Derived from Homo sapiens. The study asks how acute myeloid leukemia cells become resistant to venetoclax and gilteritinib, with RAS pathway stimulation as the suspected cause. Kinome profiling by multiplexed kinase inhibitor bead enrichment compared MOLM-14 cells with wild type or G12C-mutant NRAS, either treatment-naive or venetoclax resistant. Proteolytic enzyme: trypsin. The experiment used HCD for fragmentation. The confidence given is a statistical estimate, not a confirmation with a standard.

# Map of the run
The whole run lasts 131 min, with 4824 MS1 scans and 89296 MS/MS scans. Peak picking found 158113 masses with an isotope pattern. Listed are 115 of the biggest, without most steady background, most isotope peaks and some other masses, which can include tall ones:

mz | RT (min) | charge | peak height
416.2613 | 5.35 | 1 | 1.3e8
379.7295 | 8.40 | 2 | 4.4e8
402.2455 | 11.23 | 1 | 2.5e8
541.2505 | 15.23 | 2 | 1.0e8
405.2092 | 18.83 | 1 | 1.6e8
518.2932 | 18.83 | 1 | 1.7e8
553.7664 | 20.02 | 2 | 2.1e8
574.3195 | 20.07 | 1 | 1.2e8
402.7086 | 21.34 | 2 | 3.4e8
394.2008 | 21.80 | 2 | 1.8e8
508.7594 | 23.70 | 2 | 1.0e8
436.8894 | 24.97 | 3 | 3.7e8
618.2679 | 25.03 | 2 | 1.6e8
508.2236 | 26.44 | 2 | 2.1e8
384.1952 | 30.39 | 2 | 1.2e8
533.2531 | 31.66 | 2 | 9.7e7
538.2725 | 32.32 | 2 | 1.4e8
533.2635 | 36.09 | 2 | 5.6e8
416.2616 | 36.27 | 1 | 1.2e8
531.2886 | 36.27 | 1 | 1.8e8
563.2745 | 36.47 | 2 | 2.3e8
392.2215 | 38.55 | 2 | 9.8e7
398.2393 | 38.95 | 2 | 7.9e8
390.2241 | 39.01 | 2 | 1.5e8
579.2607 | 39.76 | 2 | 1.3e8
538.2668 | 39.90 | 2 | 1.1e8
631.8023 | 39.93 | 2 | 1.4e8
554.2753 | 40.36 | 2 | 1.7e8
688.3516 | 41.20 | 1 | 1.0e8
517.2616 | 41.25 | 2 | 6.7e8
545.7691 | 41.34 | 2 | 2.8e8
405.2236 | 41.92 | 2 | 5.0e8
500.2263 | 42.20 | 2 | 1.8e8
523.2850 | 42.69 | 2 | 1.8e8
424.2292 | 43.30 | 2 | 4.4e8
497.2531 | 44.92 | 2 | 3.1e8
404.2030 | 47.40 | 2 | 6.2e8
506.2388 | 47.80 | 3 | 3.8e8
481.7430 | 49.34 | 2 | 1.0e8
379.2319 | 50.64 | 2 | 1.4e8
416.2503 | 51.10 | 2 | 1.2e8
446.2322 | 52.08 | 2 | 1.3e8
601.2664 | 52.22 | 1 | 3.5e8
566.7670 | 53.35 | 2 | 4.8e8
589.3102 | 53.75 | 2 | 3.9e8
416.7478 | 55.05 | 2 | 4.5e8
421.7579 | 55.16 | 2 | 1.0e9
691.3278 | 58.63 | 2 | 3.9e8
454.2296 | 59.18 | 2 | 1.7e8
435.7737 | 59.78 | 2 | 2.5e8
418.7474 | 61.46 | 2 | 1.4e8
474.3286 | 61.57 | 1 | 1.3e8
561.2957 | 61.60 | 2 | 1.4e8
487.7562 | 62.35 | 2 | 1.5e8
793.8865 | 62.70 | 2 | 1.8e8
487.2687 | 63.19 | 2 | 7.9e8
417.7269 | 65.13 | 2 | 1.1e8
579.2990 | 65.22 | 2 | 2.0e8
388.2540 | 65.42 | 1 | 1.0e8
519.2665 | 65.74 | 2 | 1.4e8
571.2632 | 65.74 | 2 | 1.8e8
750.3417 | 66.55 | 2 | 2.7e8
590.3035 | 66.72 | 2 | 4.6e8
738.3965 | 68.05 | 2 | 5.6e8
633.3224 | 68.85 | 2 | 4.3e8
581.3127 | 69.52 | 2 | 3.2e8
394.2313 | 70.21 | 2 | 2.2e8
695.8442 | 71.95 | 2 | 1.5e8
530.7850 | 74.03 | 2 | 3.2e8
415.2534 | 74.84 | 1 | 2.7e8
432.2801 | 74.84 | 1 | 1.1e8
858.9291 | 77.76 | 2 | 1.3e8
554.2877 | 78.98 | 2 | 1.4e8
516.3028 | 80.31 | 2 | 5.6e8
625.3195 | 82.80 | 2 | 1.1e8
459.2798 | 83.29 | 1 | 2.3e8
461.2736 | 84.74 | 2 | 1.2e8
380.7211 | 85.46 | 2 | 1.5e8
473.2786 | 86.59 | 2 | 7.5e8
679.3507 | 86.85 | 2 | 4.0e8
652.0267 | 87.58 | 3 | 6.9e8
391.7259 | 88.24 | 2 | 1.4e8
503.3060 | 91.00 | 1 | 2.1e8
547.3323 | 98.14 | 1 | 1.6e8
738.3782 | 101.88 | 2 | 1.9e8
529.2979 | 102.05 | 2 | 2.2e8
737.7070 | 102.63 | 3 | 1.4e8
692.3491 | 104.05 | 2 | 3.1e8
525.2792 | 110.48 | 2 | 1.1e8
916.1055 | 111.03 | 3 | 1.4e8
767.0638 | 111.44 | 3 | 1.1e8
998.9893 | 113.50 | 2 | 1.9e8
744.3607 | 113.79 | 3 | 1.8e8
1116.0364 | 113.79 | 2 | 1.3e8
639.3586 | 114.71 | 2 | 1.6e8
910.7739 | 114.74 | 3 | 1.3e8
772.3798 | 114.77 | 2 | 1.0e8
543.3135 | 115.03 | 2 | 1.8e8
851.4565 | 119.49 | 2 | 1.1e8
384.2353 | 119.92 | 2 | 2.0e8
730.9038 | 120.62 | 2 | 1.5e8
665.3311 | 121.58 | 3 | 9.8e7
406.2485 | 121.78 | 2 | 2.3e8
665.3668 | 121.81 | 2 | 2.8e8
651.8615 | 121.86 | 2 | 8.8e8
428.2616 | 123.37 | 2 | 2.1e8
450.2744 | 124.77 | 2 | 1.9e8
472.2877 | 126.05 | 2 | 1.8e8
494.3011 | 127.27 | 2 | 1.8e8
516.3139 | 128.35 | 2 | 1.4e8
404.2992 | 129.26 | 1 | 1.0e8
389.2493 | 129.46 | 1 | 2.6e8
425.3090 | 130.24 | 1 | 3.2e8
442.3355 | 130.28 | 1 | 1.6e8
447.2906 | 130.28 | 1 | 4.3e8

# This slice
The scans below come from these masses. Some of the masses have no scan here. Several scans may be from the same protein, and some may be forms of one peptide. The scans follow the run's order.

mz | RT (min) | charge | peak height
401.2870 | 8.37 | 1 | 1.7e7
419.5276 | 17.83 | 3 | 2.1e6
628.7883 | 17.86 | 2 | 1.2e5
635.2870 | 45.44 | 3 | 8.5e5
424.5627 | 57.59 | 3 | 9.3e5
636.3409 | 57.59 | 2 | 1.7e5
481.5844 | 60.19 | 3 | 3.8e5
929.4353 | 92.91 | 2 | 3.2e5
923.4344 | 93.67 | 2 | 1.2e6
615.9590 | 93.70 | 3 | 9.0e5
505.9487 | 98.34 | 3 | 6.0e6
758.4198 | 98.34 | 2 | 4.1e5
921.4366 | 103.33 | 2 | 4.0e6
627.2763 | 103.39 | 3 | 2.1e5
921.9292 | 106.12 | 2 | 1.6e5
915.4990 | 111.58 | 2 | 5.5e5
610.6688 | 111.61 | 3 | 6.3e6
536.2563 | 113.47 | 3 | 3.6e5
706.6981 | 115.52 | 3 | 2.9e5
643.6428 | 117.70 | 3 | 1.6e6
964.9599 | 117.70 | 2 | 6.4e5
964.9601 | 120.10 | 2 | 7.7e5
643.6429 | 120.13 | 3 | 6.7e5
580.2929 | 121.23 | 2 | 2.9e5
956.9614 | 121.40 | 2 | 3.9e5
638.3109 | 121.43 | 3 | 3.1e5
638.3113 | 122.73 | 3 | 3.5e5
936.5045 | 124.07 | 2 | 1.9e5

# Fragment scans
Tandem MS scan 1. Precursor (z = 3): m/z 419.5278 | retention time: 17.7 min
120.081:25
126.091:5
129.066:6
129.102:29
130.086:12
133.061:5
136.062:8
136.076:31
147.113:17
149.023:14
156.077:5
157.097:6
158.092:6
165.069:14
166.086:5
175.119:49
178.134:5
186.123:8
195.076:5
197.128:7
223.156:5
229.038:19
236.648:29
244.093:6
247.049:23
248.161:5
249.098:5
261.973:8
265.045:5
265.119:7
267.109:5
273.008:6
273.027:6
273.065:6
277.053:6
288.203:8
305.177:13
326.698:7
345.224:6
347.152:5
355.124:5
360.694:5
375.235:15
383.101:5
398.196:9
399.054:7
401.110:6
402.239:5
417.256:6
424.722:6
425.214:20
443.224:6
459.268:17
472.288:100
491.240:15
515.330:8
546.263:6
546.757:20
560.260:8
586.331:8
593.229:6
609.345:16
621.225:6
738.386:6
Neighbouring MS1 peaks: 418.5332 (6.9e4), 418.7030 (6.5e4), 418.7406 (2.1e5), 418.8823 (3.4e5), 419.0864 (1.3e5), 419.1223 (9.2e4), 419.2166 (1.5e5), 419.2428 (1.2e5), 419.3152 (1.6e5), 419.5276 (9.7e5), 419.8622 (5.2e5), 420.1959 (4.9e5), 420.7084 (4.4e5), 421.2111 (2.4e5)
Assignment: M[Oxidation]QDQEHPSIR (confidence 0.99)
Source protein: Importin-5 (IPO5, O00410)
Identified fragments:
mz,ion
175.119,y1 +R
288.203,y2 +I
375.235,y3 +S
472.288,y4 +P
236.648,y4 2+
609.345,y5 +H
305.177,y5 2+
738.386,y6 +E
491.240,y8 2+ +DQ
158.092,y1-NH3
360.694,y6-H2O 2+
424.722,y7-H2O 2+
425.214,y7-NH3 2+
546.263,y9-H2O 2+
546.757,y9-NH3 2+
398.196,precursor-CH4SO 3+
244.093,internal QD
249.098,internal EH-H2O
267.109,internal EH

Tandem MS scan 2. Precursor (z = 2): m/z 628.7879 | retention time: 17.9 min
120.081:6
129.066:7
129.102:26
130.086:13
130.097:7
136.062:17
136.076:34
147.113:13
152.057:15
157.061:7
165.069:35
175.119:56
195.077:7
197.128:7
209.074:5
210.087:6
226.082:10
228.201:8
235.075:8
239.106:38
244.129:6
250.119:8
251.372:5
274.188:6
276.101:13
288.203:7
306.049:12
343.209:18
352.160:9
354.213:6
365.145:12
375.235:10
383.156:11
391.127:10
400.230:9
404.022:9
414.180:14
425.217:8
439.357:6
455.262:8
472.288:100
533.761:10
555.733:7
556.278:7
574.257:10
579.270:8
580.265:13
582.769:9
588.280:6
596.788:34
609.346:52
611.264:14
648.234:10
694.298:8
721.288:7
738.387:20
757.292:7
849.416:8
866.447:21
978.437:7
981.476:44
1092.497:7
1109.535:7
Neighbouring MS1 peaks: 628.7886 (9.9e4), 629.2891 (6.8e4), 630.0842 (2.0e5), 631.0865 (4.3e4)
Same neutral mass as scan 1, at another charge and at about the same time. Recurring here: scan 1's y1, y2, y3, y4, y5 and y6.
Assignment: M[Oxidation]QDQEHPSIR (confidence 0.99)
Source protein: Importin-5 (IPO5, O00410)
Identified fragments:
mz,ion
175.119,y1 +R
288.203,y2 +I
375.235,y3 +S
472.288,y4 +P
609.346,y5 +H
738.387,y6 +E
866.447,y7 +Q
981.476,y8 +D
1109.535,y9 +Q
276.101,b2 +M[Oxidation]Q
391.127,b3 +D
648.234,b5 +QE
455.262,y4-NH3
849.416,y7-NH3
425.217,y7-NH3 2+
1092.497,y9-NH3
721.288,b6-CH4SO
596.788,precursor-CH4SO 2+

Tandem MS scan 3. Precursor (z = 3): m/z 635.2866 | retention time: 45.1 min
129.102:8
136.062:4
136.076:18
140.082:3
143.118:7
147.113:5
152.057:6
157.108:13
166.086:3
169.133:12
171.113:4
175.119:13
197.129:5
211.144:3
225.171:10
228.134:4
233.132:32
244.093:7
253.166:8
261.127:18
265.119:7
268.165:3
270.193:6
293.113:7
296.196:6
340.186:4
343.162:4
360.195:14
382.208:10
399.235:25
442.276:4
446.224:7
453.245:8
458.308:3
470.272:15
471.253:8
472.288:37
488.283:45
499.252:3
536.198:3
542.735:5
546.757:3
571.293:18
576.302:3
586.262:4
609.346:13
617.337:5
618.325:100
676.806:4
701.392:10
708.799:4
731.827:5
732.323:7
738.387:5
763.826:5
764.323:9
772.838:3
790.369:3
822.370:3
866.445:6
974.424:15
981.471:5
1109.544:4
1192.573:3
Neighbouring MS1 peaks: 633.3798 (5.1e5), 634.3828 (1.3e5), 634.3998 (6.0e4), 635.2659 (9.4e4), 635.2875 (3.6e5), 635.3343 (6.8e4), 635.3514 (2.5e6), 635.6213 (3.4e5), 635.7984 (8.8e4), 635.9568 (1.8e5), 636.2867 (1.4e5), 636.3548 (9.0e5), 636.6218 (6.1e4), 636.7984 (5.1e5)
Against scan 1, the neutral mass is about 647.28 Da heavier. Recurring here: scan 1's y1, y4, y5 and y6.
Assignment: M[Oxidation]LVQC[Carbamidomethyl]M[Oxidation]QDQEHPSIR (confidence 0.99)
Source protein: Importin-5 (IPO5, O00410)
Identified fragments:
mz,ion
175.119,y1 +R
472.288,y4 +PSI
609.346,y5 +H
738.387,y6 +E
866.445,y7 +Q
981.471,y8 +D
1109.544,y9 +Q
708.799,y11 2+ +C[Carbamidomethyl]M[Oxidation]
772.838,y12 2+ +Q
822.370,y13 2+ +V
261.127,b2 +M[Oxidation]L
360.195,b3 +V
157.108,y1-H2O
270.193,y2-H2O
228.134,y4-NH3 2+
546.757,y9-NH3 2+
1192.573,y10-CH4SO
676.806,y11-CH4SO 2+
763.826,y12-H2O 2+
764.323,y12-NH3 2+
790.369,y13-CH4SO 2+
197.129,b2-CH4SO
296.196,b3-CH4SO
233.132,a2

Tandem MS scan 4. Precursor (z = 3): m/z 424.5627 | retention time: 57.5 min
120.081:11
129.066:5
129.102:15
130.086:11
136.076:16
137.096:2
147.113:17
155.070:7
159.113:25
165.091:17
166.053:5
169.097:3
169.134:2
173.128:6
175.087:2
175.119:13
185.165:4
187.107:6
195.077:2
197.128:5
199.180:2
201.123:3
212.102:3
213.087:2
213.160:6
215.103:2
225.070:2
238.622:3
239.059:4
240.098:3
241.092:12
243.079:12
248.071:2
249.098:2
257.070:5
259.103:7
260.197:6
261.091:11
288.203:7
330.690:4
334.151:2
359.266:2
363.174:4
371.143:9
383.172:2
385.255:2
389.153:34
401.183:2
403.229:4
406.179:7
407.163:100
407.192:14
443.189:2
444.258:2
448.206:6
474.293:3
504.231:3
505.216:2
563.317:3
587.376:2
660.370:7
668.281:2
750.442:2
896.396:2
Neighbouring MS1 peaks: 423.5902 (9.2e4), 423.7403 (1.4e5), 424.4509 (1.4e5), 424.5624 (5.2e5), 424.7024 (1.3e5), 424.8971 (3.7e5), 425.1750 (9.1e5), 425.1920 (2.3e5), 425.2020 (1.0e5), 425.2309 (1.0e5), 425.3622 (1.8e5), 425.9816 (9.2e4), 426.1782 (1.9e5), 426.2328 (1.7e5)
Assignment: QQQHYLDVIK (confidence 0.99)
Source protein: Importin-5 (IPO5, O00410)
Identified fragments:
mz,ion
147.113,y1 +K
260.197,y2 +I
359.266,y3 +V
474.293,y4 +D
587.376,y5 +L
750.442,y6 +Y
444.258,y7 2+ +H
129.102,y1-H2O
130.086,y1-NH3
240.098,b2-NH3
504.231,b4-H2O
505.216,b4-NH3
668.281,b5-NH3
334.151,b5-H2O 2+
896.396,b7-NH3
448.206,b7-H2O 2+
136.076,immonium Y

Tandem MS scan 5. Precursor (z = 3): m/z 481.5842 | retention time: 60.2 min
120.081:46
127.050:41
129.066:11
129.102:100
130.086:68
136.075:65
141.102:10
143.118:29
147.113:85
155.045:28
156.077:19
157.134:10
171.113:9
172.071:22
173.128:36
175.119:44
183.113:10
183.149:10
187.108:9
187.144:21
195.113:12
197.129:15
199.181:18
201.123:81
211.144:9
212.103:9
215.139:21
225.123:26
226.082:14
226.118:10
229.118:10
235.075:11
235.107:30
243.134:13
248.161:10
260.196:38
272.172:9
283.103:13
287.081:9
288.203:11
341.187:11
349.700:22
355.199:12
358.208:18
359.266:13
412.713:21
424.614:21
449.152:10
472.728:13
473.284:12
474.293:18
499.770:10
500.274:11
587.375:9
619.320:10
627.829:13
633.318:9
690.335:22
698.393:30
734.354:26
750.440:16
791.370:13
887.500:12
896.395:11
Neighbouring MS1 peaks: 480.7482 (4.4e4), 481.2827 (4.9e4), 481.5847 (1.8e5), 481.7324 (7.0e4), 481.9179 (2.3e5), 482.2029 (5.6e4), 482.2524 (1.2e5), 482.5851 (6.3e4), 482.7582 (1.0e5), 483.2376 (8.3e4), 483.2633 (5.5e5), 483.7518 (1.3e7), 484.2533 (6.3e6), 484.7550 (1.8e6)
Relative to scan 4, this peptide measures about 171.06 Da heavier. Recurring here: scan 4's y1, y2, y3, y4, y5 and y6.
Assignment: GNQQQHYLDVIK (confidence 0.99)
Source protein: Importin-5 (IPO5, O00410)
Identified fragments:
mz,ion
147.113,y1 +K
260.196,y2 +I
359.266,y3 +V
474.293,y4 +D
587.375,y5 +L
750.440,y6 +Y
887.500,y7 +H
172.071,b2 +GN
129.102,y1-H2O
130.086,y1-NH3
499.770,y8-NH3 2+
627.829,y10-NH3 2+
155.045,b2-NH3
283.103,b3-NH3
136.075,immonium Y
500.274,y8-NH3 2+ iso1

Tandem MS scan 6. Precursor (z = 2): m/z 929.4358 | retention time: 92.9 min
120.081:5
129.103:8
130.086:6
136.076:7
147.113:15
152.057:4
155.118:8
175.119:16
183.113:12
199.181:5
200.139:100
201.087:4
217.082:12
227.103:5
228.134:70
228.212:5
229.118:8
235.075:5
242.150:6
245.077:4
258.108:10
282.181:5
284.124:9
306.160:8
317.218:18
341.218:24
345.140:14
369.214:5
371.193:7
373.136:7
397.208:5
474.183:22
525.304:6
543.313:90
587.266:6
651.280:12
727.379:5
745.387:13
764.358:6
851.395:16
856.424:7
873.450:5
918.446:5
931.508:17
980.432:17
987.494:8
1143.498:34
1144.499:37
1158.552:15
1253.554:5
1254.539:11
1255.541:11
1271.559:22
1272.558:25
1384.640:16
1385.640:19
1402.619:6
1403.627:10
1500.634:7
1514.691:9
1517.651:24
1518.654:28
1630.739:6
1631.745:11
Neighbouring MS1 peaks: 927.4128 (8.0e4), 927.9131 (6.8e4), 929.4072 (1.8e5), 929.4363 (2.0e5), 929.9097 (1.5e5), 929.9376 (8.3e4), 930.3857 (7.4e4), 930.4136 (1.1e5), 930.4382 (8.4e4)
Assignment: NLIDEDGNNQW[Oxidation]PEGLK (confidence 0.90)
Source protein: Importin-5 (IPO5, O00410)
Identified fragments:
mz,ion
147.113,y1 +K
317.218,y3 +GL
543.313,y5 +PE
745.387,y6 +W[Oxidation]
873.450,y7 +Q
987.494,y8 +N
1158.552,y10 +GN
1402.619,y12 +ED
1517.651,y13 +D
1630.739,y14 +I
228.134,b2 +NL
341.218,b3 +I
129.103,y1-H2O
130.086,y1-NH3
525.304,y5-H2O
727.379,y6-H2O
856.424,y7-NH3
1500.634,y13-NH3
200.139,a2
217.082,internal DE-CO
227.103,internal PE
229.118,internal ID
245.077,internal DE
284.124,internal PEG
397.208,internal PEGL
1403.627,y12 iso1
1518.654,y13 iso1
1631.745,y14 iso1

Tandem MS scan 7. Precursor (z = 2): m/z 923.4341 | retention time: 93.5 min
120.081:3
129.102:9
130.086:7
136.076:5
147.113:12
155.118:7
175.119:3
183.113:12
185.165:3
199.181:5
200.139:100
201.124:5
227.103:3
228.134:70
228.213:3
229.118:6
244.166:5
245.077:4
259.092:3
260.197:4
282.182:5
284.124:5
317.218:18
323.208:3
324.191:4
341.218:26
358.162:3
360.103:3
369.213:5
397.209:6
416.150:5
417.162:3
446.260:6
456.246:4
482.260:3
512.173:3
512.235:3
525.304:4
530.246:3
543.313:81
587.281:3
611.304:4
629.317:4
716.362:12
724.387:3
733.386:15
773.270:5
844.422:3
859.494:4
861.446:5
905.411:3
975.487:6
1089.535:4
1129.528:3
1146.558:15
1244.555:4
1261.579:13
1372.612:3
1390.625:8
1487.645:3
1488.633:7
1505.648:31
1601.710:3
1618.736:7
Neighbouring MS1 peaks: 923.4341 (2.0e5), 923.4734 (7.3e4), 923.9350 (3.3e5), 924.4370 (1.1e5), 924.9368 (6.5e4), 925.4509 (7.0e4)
Compared with scan 6, this peptide measures about 12.00 Da lighter. Shared peaks include scan 6's b2, b3, y1, y3 and y5. Moved by the same mass: scan 6's y6 to 733.386, y7 to 861.446, y8 to 975.487, y10 to 1146.558, y12 to 1390.625.
Assignment: NLIDEDGNNQW[Trp->Kynurenin]PEGLK (confidence 0.90)
Source protein: Importin-5 (IPO5, O00410)
Identified fragments:
mz,ion
147.113,y1 +K
260.197,y2 +L
317.218,y3 +G
446.260,y4 +E
543.313,y5 +P
733.386,y6 +W[Trp->Kynurenin]
861.446,y7 +Q
975.487,y8 +N
1089.535,y9 +N
1146.558,y10 +G
1261.579,y11 +D
1390.625,y12 +E
1505.648,y13 +D
1618.736,y14 +I
228.134,b2 +NL
341.218,b3 +I
456.246,b4 +D
129.102,y1-H2O
130.086,y1-NH3
525.304,y5-H2O
716.362,y6-NH3
844.422,y7-NH3
1129.528,y10-NH3
1244.555,y11-NH3
1372.612,y12-H2O
1487.645,y13-H2O
1488.633,y13-NH3
1601.710,y14-NH3
323.208,b3-H2O
324.191,b3-NH3
200.139,a2
201.124,internal ID-CO
227.103,internal PE
229.118,internal ID
245.077,internal DE
284.124,internal PEG
358.162,internal IDE
360.103,internal DED
397.209,internal PEGL

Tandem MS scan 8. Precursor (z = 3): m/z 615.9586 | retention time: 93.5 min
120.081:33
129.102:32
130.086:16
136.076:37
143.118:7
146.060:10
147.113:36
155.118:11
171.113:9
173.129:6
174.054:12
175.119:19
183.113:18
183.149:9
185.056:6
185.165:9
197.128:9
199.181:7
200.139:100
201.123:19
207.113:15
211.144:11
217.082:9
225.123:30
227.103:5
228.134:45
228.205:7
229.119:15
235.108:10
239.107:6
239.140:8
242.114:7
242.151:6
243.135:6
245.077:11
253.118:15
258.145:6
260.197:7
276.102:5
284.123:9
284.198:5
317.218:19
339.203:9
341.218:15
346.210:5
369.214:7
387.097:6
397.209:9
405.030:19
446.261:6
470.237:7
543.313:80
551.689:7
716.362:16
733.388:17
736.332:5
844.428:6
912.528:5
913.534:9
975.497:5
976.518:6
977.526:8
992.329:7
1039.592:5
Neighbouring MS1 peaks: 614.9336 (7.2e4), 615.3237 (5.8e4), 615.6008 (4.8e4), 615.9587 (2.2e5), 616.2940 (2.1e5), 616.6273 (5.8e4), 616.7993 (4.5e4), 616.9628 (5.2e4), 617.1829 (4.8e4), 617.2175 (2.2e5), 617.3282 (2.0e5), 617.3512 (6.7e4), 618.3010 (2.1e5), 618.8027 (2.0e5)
The same neutral mass as scan 7, at another charge and at about the same time. Recurring here: that scan's b3, y1, y2, y3, y4, y5, y6 and y8.
Assignment: NLIDEDGNNQW[Trp->Kynurenin]PEGLK (confidence 0.90)
Source protein: Importin-5 (IPO5, O00410)
Identified fragments:
mz,ion
147.113,y1 +K
260.197,y2 +L
317.218,y3 +G
446.261,y4 +E
543.313,y5 +P
733.388,y6 +W[Trp->Kynurenin]
975.497,y8 +NQ
228.134,b2 +NL
341.218,b3 +I
129.102,y1-H2O
130.086,y1-NH3
716.362,y6-NH3
200.139,a2
284.123,internal PEG
397.209,internal PEGL

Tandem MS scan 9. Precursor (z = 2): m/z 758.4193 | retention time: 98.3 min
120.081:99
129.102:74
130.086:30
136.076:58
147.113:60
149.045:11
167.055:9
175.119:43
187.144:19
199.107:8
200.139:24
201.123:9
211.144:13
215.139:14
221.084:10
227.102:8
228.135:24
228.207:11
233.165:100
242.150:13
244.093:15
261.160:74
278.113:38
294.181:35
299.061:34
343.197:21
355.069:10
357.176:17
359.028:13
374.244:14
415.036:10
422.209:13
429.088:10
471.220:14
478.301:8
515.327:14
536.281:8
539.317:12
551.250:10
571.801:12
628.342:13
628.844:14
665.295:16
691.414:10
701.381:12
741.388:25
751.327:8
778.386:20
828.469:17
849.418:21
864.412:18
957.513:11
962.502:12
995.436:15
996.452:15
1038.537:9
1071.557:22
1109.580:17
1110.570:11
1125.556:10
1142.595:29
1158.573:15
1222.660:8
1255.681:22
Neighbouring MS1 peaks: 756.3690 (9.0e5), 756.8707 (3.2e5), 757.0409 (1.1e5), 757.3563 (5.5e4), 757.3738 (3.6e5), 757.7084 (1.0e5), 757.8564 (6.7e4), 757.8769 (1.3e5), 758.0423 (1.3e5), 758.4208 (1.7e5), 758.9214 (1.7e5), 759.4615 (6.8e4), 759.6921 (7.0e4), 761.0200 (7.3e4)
Assignment: FILANEHNVALFK (confidence 0.99)
Source protein: Importin-5 (IPO5, O00410)
Identified fragments:
mz,ion
147.113,y1 +K
294.181,y2 +F
478.301,y4 +AL
691.414,y6 +NV
828.469,y7 +H
957.513,y8 +E
1071.557,y9 +N
536.281,y9 2+
1142.595,y10 +A
571.801,y10 2+
1255.681,y11 +L
628.342,y11 2+
261.160,b2 +FI
374.244,b3 +L
1038.537,b9
1109.580,b10 +A
1222.660,b11 +L
129.102,y1-H2O
130.086,y1-NH3
233.165,a2
244.093,internal NE
120.081,immonium F
628.844,y11 2+ iso1

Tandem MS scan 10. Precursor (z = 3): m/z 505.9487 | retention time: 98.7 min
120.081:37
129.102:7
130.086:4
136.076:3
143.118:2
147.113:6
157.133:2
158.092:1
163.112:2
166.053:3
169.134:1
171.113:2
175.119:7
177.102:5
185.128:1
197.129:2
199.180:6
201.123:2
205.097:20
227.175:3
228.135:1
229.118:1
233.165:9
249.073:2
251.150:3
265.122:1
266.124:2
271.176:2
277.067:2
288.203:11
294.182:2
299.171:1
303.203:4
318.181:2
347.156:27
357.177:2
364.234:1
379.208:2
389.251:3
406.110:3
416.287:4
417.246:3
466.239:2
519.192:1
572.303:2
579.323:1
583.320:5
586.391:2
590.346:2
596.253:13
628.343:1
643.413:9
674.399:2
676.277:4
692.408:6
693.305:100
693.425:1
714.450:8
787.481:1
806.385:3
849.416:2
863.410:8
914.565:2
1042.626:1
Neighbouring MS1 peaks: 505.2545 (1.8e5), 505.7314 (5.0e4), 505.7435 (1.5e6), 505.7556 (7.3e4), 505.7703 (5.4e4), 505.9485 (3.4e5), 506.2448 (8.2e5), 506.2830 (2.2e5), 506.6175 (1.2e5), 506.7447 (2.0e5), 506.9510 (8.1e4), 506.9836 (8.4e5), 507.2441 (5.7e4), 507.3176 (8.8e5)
Assignment: FILANEHNVALFK (confidence 0.50)
Source protein: Importin-5 (IPO5, O00410), if the peptide is right
Identified fragments:
mz,ion
147.113,y1 +K
294.182,y2 +F
628.343,y11 2+
129.102,y1-H2O
130.086,y1-NH3
674.399,y6-NH3
233.165,a2
120.081,immonium F

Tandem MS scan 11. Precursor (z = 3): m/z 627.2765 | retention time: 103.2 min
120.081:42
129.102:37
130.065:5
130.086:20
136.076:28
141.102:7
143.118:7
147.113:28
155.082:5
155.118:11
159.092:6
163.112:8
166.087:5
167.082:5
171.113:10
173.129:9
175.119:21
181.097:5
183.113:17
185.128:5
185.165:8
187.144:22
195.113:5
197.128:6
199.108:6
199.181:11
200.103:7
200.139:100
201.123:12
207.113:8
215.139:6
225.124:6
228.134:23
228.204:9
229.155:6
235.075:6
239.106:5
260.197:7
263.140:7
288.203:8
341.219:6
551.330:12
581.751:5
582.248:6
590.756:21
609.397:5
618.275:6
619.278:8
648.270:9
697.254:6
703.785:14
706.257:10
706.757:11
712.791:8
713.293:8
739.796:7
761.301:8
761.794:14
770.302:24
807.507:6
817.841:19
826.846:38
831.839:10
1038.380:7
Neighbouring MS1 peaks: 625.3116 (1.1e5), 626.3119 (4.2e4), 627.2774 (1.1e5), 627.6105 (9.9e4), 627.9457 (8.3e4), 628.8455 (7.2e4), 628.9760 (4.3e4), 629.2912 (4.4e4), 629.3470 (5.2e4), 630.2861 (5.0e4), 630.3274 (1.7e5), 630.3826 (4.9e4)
Assignment: NLIDEDGNNQWPEGLK with a calcium ion in place of two protons (+37.947 Da) (unlocalised) (confidence 0.40)
Source protein: Importin-5 (IPO5, O00410), if the peptide is right
Identified fragments:
mz,ion
147.113,y1 +K
260.197,y2 +L
590.756,y10 2+
648.270,y11 2+ +D
712.791,y12 2+ +E
770.302,y13 2+ +D
826.846,y14 2+ +I
228.134,b2 +NL
341.219,b3 +I
129.102,y1-H2O
130.086,y1-NH3
581.751,y10-H2O 2+
582.248,y10-NH3 2+
703.785,y12-H2O 2+
761.301,y13-H2O 2+
761.794,y13-NH3 2+
817.841,y14-H2O 2+
200.139,a2
143.118,internal GL-CO
171.113,internal GL
159.092,immonium W
713.293,y12 2+ iso1

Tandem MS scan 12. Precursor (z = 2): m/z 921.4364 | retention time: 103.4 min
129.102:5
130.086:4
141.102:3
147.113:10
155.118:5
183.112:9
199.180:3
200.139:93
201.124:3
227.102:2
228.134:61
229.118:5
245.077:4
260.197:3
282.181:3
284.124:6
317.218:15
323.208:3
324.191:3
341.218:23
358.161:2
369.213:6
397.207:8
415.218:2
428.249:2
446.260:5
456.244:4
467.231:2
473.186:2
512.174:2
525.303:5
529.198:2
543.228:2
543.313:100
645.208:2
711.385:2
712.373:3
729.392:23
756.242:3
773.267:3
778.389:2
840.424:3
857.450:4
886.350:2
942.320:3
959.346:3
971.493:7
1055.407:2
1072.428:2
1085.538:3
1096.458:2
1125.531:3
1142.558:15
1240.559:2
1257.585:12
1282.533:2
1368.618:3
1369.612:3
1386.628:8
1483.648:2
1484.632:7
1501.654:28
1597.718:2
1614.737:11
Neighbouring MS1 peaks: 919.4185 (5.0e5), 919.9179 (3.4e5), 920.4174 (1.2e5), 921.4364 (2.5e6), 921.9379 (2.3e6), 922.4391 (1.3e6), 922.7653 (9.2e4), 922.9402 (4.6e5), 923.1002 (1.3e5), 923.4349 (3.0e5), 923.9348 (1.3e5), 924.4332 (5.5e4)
Relative to scan 7, the neutral mass is about 4.00 Da lighter. Recurring here: scan 7's b2, b3, b4, y1, y2, y3, y4 and y5. Moved by the same mass: scan 7's y6 to 729.392, y7 to 857.450, y8 to 971.493, y9 to 1085.538, y10 to 1142.558.
Assignment: NLIDEDGNNQWPEGLK (confidence 0.99)
Source protein: Importin-5 (IPO5, O00410)
Identified fragments:
mz,ion
147.113,y1 +K
260.197,y2 +L
317.218,y3 +G
446.260,y4 +E
543.313,y5 +P
729.392,y6 +W
857.450,y7 +Q
971.493,y8 +N
1085.538,y9 +N
1142.558,y10 +G
1257.585,y11 +D
1386.628,y12 +E
1501.654,y13 +D
1614.737,y14 +I
228.134,b2 +NL
341.218,b3 +I
456.244,b4 +D
129.102,y1-H2O
130.086,y1-NH3
428.249,y4-H2O
525.303,y5-H2O
711.385,y6-H2O
840.424,y7-NH3
1125.531,y10-NH3
1240.559,y11-NH3
1368.618,y12-H2O
1369.612,y12-NH3
1483.648,y13-H2O
1484.632,y13-NH3
1597.718,y14-NH3
323.208,b3-H2O
324.191,b3-NH3
1096.458,b10-NH3
1282.533,b11-NH3
200.139,a2
201.124,internal ID-CO
227.102,internal PE
229.118,internal ID
245.077,internal DE
284.124,internal PEG
358.161,internal IDE
397.207,internal PEGL
473.186,internal IDED
543.228,internal NNQW

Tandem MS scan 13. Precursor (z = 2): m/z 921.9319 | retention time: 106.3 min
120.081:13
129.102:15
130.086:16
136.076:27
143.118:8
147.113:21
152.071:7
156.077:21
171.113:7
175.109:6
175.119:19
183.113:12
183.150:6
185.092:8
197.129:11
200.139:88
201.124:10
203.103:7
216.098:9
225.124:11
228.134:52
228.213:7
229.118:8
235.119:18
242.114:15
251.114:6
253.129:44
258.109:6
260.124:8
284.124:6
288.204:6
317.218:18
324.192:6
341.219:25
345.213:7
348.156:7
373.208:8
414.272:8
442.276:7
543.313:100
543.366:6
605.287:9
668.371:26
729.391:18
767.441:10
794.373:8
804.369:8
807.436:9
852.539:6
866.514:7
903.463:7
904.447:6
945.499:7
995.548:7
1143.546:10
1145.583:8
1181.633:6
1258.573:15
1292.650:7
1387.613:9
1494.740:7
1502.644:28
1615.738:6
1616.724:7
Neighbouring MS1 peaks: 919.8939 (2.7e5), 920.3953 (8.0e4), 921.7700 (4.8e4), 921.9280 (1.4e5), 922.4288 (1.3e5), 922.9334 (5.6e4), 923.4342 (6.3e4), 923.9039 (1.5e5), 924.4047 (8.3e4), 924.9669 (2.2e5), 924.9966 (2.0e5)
Assignment: NLIDEDGNNQ[Deamidated]WPEGLK (confidence 0.40) or NLIDEDGNN[Deamidated]QWPEGLK (confidence 0.30) or NLIDEDGN[Deamidated]NQWPEGLK (confidence 0.30)
The fragments leave the site open.
Source protein: Importin-5 (IPO5, O00410)
Identified fragments, assuming the first:
mz,ion
147.113,y1 +K
317.218,y3 +GL
543.313,y5 +PE
729.391,y6 +W
1143.546,y10
1258.573,y11 +D
1387.613,y12 +E
1502.644,y13 +D
1615.738,y14 +I
228.134,b2 +NL
341.219,b3 +I
129.102,y1-H2O
130.086,y1-NH3
324.192,b3-NH3
200.139,a2
143.118,internal GL-CO
171.113,internal GL
201.124,internal ID-CO
229.118,internal ID
284.124,internal PEG

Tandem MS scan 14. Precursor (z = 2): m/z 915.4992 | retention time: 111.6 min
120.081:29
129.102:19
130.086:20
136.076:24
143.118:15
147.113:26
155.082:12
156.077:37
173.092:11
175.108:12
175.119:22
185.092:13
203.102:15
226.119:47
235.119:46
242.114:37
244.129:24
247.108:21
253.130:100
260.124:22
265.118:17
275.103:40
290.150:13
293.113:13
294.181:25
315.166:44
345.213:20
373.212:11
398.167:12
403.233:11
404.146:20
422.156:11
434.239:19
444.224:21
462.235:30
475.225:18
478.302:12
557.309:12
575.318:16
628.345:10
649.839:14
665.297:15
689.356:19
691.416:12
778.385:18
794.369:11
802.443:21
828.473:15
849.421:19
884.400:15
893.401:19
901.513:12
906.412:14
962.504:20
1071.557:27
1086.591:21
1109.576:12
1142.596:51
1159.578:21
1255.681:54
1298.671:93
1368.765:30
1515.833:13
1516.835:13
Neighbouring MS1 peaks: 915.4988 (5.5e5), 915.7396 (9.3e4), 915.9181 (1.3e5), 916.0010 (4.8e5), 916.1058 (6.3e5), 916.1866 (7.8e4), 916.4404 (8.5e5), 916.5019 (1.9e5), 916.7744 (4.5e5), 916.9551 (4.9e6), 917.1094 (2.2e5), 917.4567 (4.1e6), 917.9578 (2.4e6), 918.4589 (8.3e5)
Compared with scan 9, this peptide measures about 314.16 Da heavier. Recurring here: scan 9's y2, y4, y6, y7, y9, y10, y11 and y11 2+. Shifted by that mass: scan 9's b2 to 575.318 (b6 here).
Assignment: ATAAFILANEHNVALFK (confidence 0.99)
Source protein: Importin-5 (IPO5, O00410)
Identified fragments:
mz,ion
147.113,y1 +K
294.181,y2 +F
478.302,y4 +AL
691.416,y6 +NV
828.473,y7 +H
1071.557,y9 +NE
1142.596,y10 +A
1255.681,y11 +L
628.345,y11 2+
1368.765,y12 +I
1515.833,y13 +F
173.092,b2 +AT
244.129,b3 +A
315.166,b4 +A
462.235,b5 +F
575.318,b6 +I
129.102,y1-H2O
130.086,y1-NH3
155.082,b2-H2O
226.119,b3-H2O
444.224,b5-H2O
557.309,b6-H2O
434.239,a5
290.150,internal AAF
403.233,internal AAFI
120.081,immonium F
1516.835,y13 iso1

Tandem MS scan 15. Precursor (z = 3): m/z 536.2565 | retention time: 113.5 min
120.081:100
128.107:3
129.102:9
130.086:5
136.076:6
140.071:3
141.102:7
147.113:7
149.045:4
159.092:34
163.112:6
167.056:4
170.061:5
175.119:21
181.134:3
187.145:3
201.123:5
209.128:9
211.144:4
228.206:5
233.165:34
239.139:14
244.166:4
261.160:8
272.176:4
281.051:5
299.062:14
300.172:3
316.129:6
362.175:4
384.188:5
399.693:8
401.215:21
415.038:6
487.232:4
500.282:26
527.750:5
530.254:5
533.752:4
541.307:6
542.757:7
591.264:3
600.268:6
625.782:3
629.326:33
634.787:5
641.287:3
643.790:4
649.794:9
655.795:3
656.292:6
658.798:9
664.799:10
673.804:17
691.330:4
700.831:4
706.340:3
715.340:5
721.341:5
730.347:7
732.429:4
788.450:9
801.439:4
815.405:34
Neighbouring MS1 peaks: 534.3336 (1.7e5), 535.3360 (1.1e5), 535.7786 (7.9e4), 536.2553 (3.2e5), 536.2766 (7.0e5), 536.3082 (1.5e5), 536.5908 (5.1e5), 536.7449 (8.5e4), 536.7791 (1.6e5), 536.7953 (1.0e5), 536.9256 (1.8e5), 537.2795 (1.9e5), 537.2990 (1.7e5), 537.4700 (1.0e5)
Assignment: no confident match

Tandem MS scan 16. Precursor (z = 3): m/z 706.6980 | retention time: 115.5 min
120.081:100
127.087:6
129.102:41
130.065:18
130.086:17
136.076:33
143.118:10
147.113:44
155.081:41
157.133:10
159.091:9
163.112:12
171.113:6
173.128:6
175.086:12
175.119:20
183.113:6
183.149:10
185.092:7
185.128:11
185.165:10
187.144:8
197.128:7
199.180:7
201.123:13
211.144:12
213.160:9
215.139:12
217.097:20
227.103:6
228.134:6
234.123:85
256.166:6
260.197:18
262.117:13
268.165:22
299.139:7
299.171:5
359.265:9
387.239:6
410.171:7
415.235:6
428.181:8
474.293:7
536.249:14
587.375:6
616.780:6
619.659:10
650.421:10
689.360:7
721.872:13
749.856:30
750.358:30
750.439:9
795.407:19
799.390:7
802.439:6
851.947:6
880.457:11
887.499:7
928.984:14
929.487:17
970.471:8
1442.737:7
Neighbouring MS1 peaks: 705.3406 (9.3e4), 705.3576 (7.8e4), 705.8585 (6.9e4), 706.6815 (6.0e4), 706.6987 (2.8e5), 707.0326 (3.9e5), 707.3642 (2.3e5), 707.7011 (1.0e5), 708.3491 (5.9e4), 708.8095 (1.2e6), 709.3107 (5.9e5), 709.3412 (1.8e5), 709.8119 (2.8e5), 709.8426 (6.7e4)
Against scan 5, the neutral mass is about 675.34 Da heavier. Recurring here: scan 5's y1, y2, y3, y4, y5, y6 and y7.
Assignment: NFPGIFGNQQQHYLDVIK (confidence 0.99)
Source protein: Importin-5 (IPO5, O00410)
Identified fragments:
mz,ion
147.113,y1 +K
260.197,y2 +I
359.265,y3 +V
474.293,y4 +D
587.375,y5 +L
750.439,y6 +Y
887.499,y7 +H
1442.737,y12
721.872,y12 2+
795.407,y13 2+ +F
851.947,y14 2+ +I
880.457,y15 2+ +G
928.984,y16 2+ +P
619.659,y16 3+
262.117,b2 +NF
129.102,y1-H2O
130.086,y1-NH3
234.123,a2
127.087,internal PG-CO
143.118,internal GI-CO
155.081,internal PG
171.113,internal GI
185.165,internal VI-CO
213.160,internal VI
268.165,internal PGI
415.235,internal FPGI
120.081,immonium F
136.076,immonium Y
929.487,y16 2+ iso1

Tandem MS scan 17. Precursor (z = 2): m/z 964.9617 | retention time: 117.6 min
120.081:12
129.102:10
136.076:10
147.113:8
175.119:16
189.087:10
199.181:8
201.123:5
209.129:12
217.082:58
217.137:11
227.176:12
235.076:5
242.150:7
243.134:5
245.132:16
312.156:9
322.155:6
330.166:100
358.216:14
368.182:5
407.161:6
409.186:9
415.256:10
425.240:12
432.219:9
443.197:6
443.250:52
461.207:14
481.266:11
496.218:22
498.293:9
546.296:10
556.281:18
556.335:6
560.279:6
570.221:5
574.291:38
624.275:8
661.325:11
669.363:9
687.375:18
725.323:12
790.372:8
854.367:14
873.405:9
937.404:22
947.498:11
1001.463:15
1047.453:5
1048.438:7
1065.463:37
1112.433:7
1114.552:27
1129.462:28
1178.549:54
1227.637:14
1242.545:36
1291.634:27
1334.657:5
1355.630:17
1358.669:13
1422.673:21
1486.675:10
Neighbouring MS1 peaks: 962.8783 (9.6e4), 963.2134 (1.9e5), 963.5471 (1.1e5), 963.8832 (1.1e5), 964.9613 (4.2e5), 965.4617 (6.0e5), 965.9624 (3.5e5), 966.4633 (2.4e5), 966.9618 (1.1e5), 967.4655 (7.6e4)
Assignment: SELLMIIQM[Oxidation]ETQSSM[Oxidation]R (confidence 0.99)
Source protein: Importin-5 (IPO5, O00410)
Identified fragments:
mz,ion
175.119,y1 +R
322.155,y2 +M[Oxidation]
409.186,y3 +S
496.218,y4 +S
624.275,y5 +Q
725.323,y6 +T
854.367,y7 +E
1129.462,y9 +QM[Oxidation]
1242.545,y10 +I
1355.630,y11 +I
1486.675,y12 +M
217.082,b2 +SE
330.166,b3 +L
443.250,b4 +L
574.291,b5 +M
687.375,b6 +I
432.219,y4-CH4SO
560.279,y5-CH4SO
661.325,y6-CH4SO
790.372,y7-CH4SO
937.404,y8-CH4SO
1065.463,y9-CH4SO
1112.433,y9-NH3
1178.549,y10-CH4SO
1291.634,y11-CH4SO
1422.673,y12-CH4SO
312.156,b3-H2O
425.240,b4-H2O
556.281,b5-H2O
669.363,b6-H2O
189.087,a2
415.256,a4
546.296,a5
199.181,internal LL-CO
217.137,internal LM-CO
227.176,internal LL
235.076,internal SM[Oxidation]
242.150,internal IQ
243.134,internal EL
245.132,internal LM
358.216,internal LLM

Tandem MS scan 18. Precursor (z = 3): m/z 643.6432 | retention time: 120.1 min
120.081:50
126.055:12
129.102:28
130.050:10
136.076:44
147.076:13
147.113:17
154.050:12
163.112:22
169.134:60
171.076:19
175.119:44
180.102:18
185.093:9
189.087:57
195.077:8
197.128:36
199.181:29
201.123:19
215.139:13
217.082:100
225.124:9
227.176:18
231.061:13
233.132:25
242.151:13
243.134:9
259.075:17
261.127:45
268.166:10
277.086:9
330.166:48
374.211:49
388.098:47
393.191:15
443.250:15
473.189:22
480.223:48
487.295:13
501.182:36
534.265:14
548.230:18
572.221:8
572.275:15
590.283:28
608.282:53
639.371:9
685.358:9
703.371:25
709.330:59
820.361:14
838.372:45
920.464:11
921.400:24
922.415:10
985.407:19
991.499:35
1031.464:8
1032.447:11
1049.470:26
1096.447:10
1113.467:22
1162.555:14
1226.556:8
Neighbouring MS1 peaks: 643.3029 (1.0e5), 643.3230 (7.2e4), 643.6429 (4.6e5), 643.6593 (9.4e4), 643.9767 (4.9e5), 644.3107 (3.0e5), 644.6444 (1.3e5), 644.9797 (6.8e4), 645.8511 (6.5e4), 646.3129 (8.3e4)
Same neutral mass as scan 17, at another charge, but 2 min later. A modification may sit on another residue here, which would move the fragments between the two sites. Shared peaks include scan 17's b2, b3, b4 and y1.
Assignment: SELLM[Oxidation]IIQM[Oxidation]ETQSSMR (confidence 0.99)
Source protein: Importin-5 (IPO5, O00410)
Identified fragments:
mz,ion
175.119,y1 +R
393.191,y3 +SM
480.223,y4 +S
608.282,y5 +Q
709.330,y6 +T
838.372,y7 +E
985.407,y8 +M[Oxidation]
1113.467,y9 +Q
1226.556,y10 +I
217.082,b2 +SE
330.166,b3 +L
443.250,b4 +L
590.283,b5 +M[Oxidation]
703.371,b6 +I
820.361,y7-H2O
1049.470,y9-CH4SO
1096.447,y9-NH3
548.230,y9-H2O 2+
1162.555,y10-CH4SO
572.275,b5-H2O
639.371,b6-CH4SO
685.358,b6-H2O
189.087,a2
199.181,internal LL-CO
215.139,internal EL-CO
225.124,internal EL-H2O
227.176,internal LL
233.132,internal LM[Oxidation]-CO
242.151,internal IQ
243.134,internal EL
259.075,internal M[Oxidation]E-H2O
261.127,internal LM[Oxidation]
277.086,internal M[Oxidation]E
374.211,internal LLM[Oxidation]
487.295,internal LLM[Oxidation]I

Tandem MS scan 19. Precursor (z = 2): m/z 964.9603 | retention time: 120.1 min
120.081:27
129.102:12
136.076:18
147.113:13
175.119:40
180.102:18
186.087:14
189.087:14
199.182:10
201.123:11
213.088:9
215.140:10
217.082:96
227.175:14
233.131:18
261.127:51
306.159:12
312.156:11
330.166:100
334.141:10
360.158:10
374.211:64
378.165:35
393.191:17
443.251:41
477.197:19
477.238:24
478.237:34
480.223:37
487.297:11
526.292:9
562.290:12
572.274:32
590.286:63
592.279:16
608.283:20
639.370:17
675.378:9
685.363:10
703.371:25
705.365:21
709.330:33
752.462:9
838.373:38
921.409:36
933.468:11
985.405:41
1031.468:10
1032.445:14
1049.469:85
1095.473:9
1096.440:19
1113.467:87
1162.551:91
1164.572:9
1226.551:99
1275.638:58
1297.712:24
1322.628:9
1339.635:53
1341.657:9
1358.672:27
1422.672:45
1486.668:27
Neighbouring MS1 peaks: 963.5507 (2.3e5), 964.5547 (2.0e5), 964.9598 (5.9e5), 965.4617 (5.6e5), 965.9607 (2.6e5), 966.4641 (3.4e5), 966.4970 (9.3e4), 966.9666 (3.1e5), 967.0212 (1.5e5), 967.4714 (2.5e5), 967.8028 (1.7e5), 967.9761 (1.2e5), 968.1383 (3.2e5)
The same neutral mass as scan 18, in a different charge state and at about the same time. Recurring here: scan 18's y3, y4, y5, y6, y7, y8, y9 and y10.
Assignment: SELLM[Oxidation]IIQM[Oxidation]ETQSSMR (confidence 0.99)
Source protein: Importin-5 (IPO5, O00410)
Identified fragments:
mz,ion
175.119,y1 +R
306.159,y2 +M
393.191,y3 +S
480.223,y4 +S
608.283,y5 +Q
709.330,y6 +T
838.373,y7 +E
985.405,y8 +M[Oxidation]
1113.467,y9 +Q
1226.551,y10 +I
1339.635,y11 +I
1486.668,y12 +M[Oxidation]
217.082,b2 +SE
330.166,b3 +L
443.251,b4 +L
590.286,b5 +M[Oxidation]
703.371,b6 +I
921.409,y8-CH4SO
1049.469,y9-CH4SO
1096.440,y9-NH3
1162.551,y10-CH4SO
1275.638,y11-CH4SO
1422.672,y12-CH4SO
312.156,b3-H2O
572.274,b5-H2O
639.370,b6-CH4SO
685.363,b6-H2O
189.087,a2
562.290,a5
675.378,a6
199.182,internal LL-CO
227.175,internal LL
233.131,internal LM[Oxidation]-CO
261.127,internal LM[Oxidation]
374.211,internal LLM[Oxidation]
487.297,internal LLM[Oxidation]I

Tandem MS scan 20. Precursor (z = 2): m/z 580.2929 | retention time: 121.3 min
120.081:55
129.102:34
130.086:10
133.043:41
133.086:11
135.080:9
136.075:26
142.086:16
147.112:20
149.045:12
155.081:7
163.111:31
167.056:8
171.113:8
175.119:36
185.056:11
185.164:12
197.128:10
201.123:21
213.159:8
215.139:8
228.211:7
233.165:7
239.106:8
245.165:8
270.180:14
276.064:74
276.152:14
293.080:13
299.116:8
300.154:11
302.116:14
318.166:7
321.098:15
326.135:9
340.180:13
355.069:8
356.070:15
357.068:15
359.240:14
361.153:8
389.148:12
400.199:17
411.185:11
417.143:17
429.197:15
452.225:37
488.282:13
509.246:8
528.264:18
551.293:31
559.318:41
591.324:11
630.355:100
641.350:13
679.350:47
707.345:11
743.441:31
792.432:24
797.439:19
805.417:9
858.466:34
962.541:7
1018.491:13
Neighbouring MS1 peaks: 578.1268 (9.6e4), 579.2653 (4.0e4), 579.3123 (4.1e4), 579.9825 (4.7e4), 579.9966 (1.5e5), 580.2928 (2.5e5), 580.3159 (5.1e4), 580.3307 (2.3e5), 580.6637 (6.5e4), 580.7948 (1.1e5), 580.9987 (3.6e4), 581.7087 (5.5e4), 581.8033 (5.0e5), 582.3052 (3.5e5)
Assignment: [Acetyl]-VC[Carbamidomethyl]DIAAELAR (confidence 0.90)
Source protein: Importin-5 (IPO5, O00410)
Identified fragments:
mz,ion
175.119,y1 +R
359.240,y3 +LA
488.282,y4 +E
559.318,y5 +A
630.355,y6 +A
743.441,y7 +I
858.466,y8 +D
1018.491,y9 +C[Carbamidomethyl]
142.086,b1 +[Acetyl]-V
302.116,b2 +C[Carbamidomethyl]
417.143,b3 +D
389.148,a3
300.154,internal DIA
133.043,immonium C(cam)

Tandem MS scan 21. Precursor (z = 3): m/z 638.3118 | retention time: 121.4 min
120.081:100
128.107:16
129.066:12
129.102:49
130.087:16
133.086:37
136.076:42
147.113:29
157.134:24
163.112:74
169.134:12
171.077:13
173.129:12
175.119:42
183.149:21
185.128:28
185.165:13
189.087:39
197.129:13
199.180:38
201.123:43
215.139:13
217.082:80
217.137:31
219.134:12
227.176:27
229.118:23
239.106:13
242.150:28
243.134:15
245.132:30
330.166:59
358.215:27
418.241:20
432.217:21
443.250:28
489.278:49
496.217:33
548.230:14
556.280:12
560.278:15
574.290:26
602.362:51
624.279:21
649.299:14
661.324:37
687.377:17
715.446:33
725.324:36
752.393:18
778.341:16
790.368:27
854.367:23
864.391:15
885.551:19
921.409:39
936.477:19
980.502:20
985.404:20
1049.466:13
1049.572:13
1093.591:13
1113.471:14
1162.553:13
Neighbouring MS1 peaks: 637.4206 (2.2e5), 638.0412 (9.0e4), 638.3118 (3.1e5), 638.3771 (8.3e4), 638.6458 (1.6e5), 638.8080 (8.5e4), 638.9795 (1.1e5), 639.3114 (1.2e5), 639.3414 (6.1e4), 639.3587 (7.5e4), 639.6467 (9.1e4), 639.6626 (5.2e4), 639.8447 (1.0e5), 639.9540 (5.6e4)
Compared with scan 19, the neutral mass is about 15.99 Da lighter. Shared peaks include that scan's b2, b3, b4, y1, y8 and y9. Shifted by that mass: that scan's b5 to 574.290, b6 to 687.377.
Assignment: SELLMIIQMETQSSM[Oxidation]R (confidence 0.99)
Source protein: Importin-5 (IPO5, O00410)
Identified fragments:
mz,ion
175.119,y1 +R
496.217,y4 +SSM[Oxidation]
624.279,y5 +Q
725.324,y6 +T
854.367,y7 +E
985.404,y8 +M
1113.471,y9 +Q
217.082,b2 +SE
330.166,b3 +L
443.250,b4 +L
574.290,b5 +M
687.377,b6 +I
432.217,y4-CH4SO
560.278,y5-CH4SO
661.324,y6-CH4SO
790.368,y7-CH4SO
921.409,y8-CH4SO
1049.466,y9-CH4SO
548.230,y9-H2O 2+
1162.553,y10-CH4SO
556.280,b5-H2O
189.087,a2
358.215,internal LLM

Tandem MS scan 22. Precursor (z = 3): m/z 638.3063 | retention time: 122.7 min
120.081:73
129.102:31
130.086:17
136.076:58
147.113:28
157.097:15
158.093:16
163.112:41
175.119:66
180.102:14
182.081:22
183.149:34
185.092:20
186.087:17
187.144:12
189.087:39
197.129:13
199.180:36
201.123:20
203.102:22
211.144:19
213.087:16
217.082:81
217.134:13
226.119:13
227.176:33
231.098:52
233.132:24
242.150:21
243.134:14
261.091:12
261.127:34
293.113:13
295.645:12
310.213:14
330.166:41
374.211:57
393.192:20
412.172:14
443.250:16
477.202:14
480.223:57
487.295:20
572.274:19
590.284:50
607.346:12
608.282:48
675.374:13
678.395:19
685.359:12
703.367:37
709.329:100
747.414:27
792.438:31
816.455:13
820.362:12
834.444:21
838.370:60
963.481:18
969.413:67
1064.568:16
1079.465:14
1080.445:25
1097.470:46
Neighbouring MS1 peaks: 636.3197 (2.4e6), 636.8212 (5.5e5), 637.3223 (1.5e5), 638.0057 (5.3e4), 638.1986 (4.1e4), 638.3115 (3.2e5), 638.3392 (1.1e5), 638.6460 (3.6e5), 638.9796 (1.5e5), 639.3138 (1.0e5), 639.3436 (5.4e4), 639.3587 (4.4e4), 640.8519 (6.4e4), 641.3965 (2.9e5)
The same precursor as scan 21. A modification may sit on another residue here, which would move the fragments between the two sites. Recurring here: that scan's b2, b3, b4 and y1.
Assignment: SELLM[Oxidation]IIQMETQSSMR (confidence 0.90)
Source protein: Importin-5 (IPO5, O00410)
Identified fragments:
mz,ion
175.119,y1 +R
393.192,y3 +SM
480.223,y4 +S
608.282,y5 +Q
709.329,y6 +T
838.370,y7 +E
969.413,y8 +M
1097.470,y9 +Q
217.082,b2 +SE
330.166,b3 +L
443.250,b4 +L
590.284,b5 +M[Oxidation]
703.367,b6 +I
816.455,b7 +I
158.093,y1-NH3
820.362,y7-H2O
1079.465,y9-H2O
1080.445,y9-NH3
572.274,b5-H2O
685.359,b6-H2O
189.087,a2
675.374,a6
199.180,internal LL-CO
203.102,internal ET-CO
213.087,internal ET-H2O
227.176,internal LL
231.098,internal ET
233.132,internal LM[Oxidation]-CO
242.150,internal IQ
243.134,internal EL
261.091,internal ME
261.127,internal LM[Oxidation]
374.211,internal LLM[Oxidation]
487.295,internal LLM[Oxidation]I

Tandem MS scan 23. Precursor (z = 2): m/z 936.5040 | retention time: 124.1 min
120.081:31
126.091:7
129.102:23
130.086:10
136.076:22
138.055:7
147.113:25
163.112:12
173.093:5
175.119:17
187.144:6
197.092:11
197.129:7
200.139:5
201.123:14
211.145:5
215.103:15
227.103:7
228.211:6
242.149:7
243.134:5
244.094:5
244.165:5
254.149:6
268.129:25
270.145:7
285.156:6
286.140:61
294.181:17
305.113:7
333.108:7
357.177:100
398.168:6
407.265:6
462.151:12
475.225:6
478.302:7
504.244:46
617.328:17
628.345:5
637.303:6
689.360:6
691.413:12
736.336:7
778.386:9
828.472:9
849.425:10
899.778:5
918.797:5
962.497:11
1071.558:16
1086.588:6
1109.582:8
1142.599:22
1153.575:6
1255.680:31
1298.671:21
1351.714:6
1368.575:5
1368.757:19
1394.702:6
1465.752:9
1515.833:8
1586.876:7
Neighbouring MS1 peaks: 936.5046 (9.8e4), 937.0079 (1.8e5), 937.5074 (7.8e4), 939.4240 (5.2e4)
Against scan 14, this peptide measures about 42.01 Da heavier. Shared peaks include that scan's y6, y7, y9, y10, y11, y11 2+, y12 and y13. Shifted by that mass: that scan's b2 to 215.103, b3 to 286.140, b4 to 357.177, b5 to 504.244, b6 to 617.328.
Assignment: [Acetyl]-ATAAFILANEHNVALFK (confidence 0.90)
Source protein: Importin-5 (IPO5, O00410)
Identified fragments:
mz,ion
147.113,y1 +K
294.181,y2 +F
407.265,y3 +L
478.302,y4 +A
691.413,y6 +NV
828.472,y7 +H
1071.558,y9 +NE
1142.599,y10 +A
1255.680,y11 +L
628.345,y11 2+
1368.757,y12 +I
1515.833,y13 +F
1586.876,y14 +A
215.103,b2 +[Acetyl]-AT
286.140,b3 +A
357.177,b4 +A
504.244,b5 +F
617.328,b6 +I
1394.702,b13
1465.752,b14 +A
129.102,y1-H2O
130.086,y1-NH3
197.092,b2-H2O
268.129,b3-H2O
173.093,internal TA
244.094,internal NE
285.156,internal NVA
120.081,immonium F

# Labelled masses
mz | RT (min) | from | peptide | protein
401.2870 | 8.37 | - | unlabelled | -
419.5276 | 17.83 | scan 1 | M[Oxidation]QDQEHPSIR | IPO5
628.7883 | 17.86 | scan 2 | M[Oxidation]QDQEHPSIR | IPO5
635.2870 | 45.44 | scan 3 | M[Oxidation]LVQC[Carbamidomethyl]M[Oxidation]QDQEHPSIR | IPO5
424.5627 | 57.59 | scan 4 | QQQHYLDVIK | IPO5
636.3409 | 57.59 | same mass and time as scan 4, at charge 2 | QQQHYLDVIK | IPO5
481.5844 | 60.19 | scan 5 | GNQQQHYLDVIK | IPO5
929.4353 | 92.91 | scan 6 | NLIDEDGNNQW[Oxidation]PEGLK | IPO5
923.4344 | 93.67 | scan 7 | NLIDEDGNNQW[Trp->Kynurenin]PEGLK | IPO5
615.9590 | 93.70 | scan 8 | NLIDEDGNNQW[Trp->Kynurenin]PEGLK | IPO5
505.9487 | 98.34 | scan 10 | FILANEHNVALFK (only a guess) | IPO5, if the peptide is right
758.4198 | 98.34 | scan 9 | FILANEHNVALFK | IPO5
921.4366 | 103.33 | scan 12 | NLIDEDGNNQWPEGLK | IPO5
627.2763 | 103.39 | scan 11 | NLIDEDGNNQWPEGLK plus a calcium ion in place of two protons (+37.947 Da), site not determined (only a guess) | IPO5, if the peptide is right
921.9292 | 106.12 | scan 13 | NLIDEDGNNQ[Deamidated]WPEGLK (site uncertain) | IPO5
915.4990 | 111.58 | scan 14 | ATAAFILANEHNVALFK | IPO5
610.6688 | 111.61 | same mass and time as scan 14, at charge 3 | ATAAFILANEHNVALFK | IPO5
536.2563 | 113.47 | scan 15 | unlabelled | -
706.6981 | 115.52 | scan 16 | NFPGIFGNQQQHYLDVIK | IPO5
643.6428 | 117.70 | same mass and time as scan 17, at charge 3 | SELLMIIQM[Oxidation]ETQSSM[Oxidation]R | IPO5
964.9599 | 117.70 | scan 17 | SELLMIIQM[Oxidation]ETQSSM[Oxidation]R | IPO5
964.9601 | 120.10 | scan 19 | SELLM[Oxidation]IIQM[Oxidation]ETQSSMR | IPO5
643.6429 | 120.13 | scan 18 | SELLM[Oxidation]IIQM[Oxidation]ETQSSMR | IPO5
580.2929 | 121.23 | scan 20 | [Acetyl]-VC[Carbamidomethyl]DIAAELAR | IPO5
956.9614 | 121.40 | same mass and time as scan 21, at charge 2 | SELLMIIQMETQSSM[Oxidation]R | IPO5
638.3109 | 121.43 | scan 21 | SELLMIIQMETQSSM[Oxidation]R | IPO5
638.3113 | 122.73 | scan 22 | SELLM[Oxidation]IIQMETQSSMR | IPO5
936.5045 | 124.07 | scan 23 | [Acetyl]-ATAAFILANEHNVALFK | IPO5

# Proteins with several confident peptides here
- Scans 1, 2, 3, 4, 5, 6, 7, 8, 9, 12, 13, 14, 16, 17, 18, 19, 20, 21, 22 and 23: 10 peptides of Importin-5 (IPO5, O00410). These scans cover residues 91-106, 109-134, 157-174, 176-190 and 196-212 of its 1097 residues. Scans 10 and 11 may belong here too.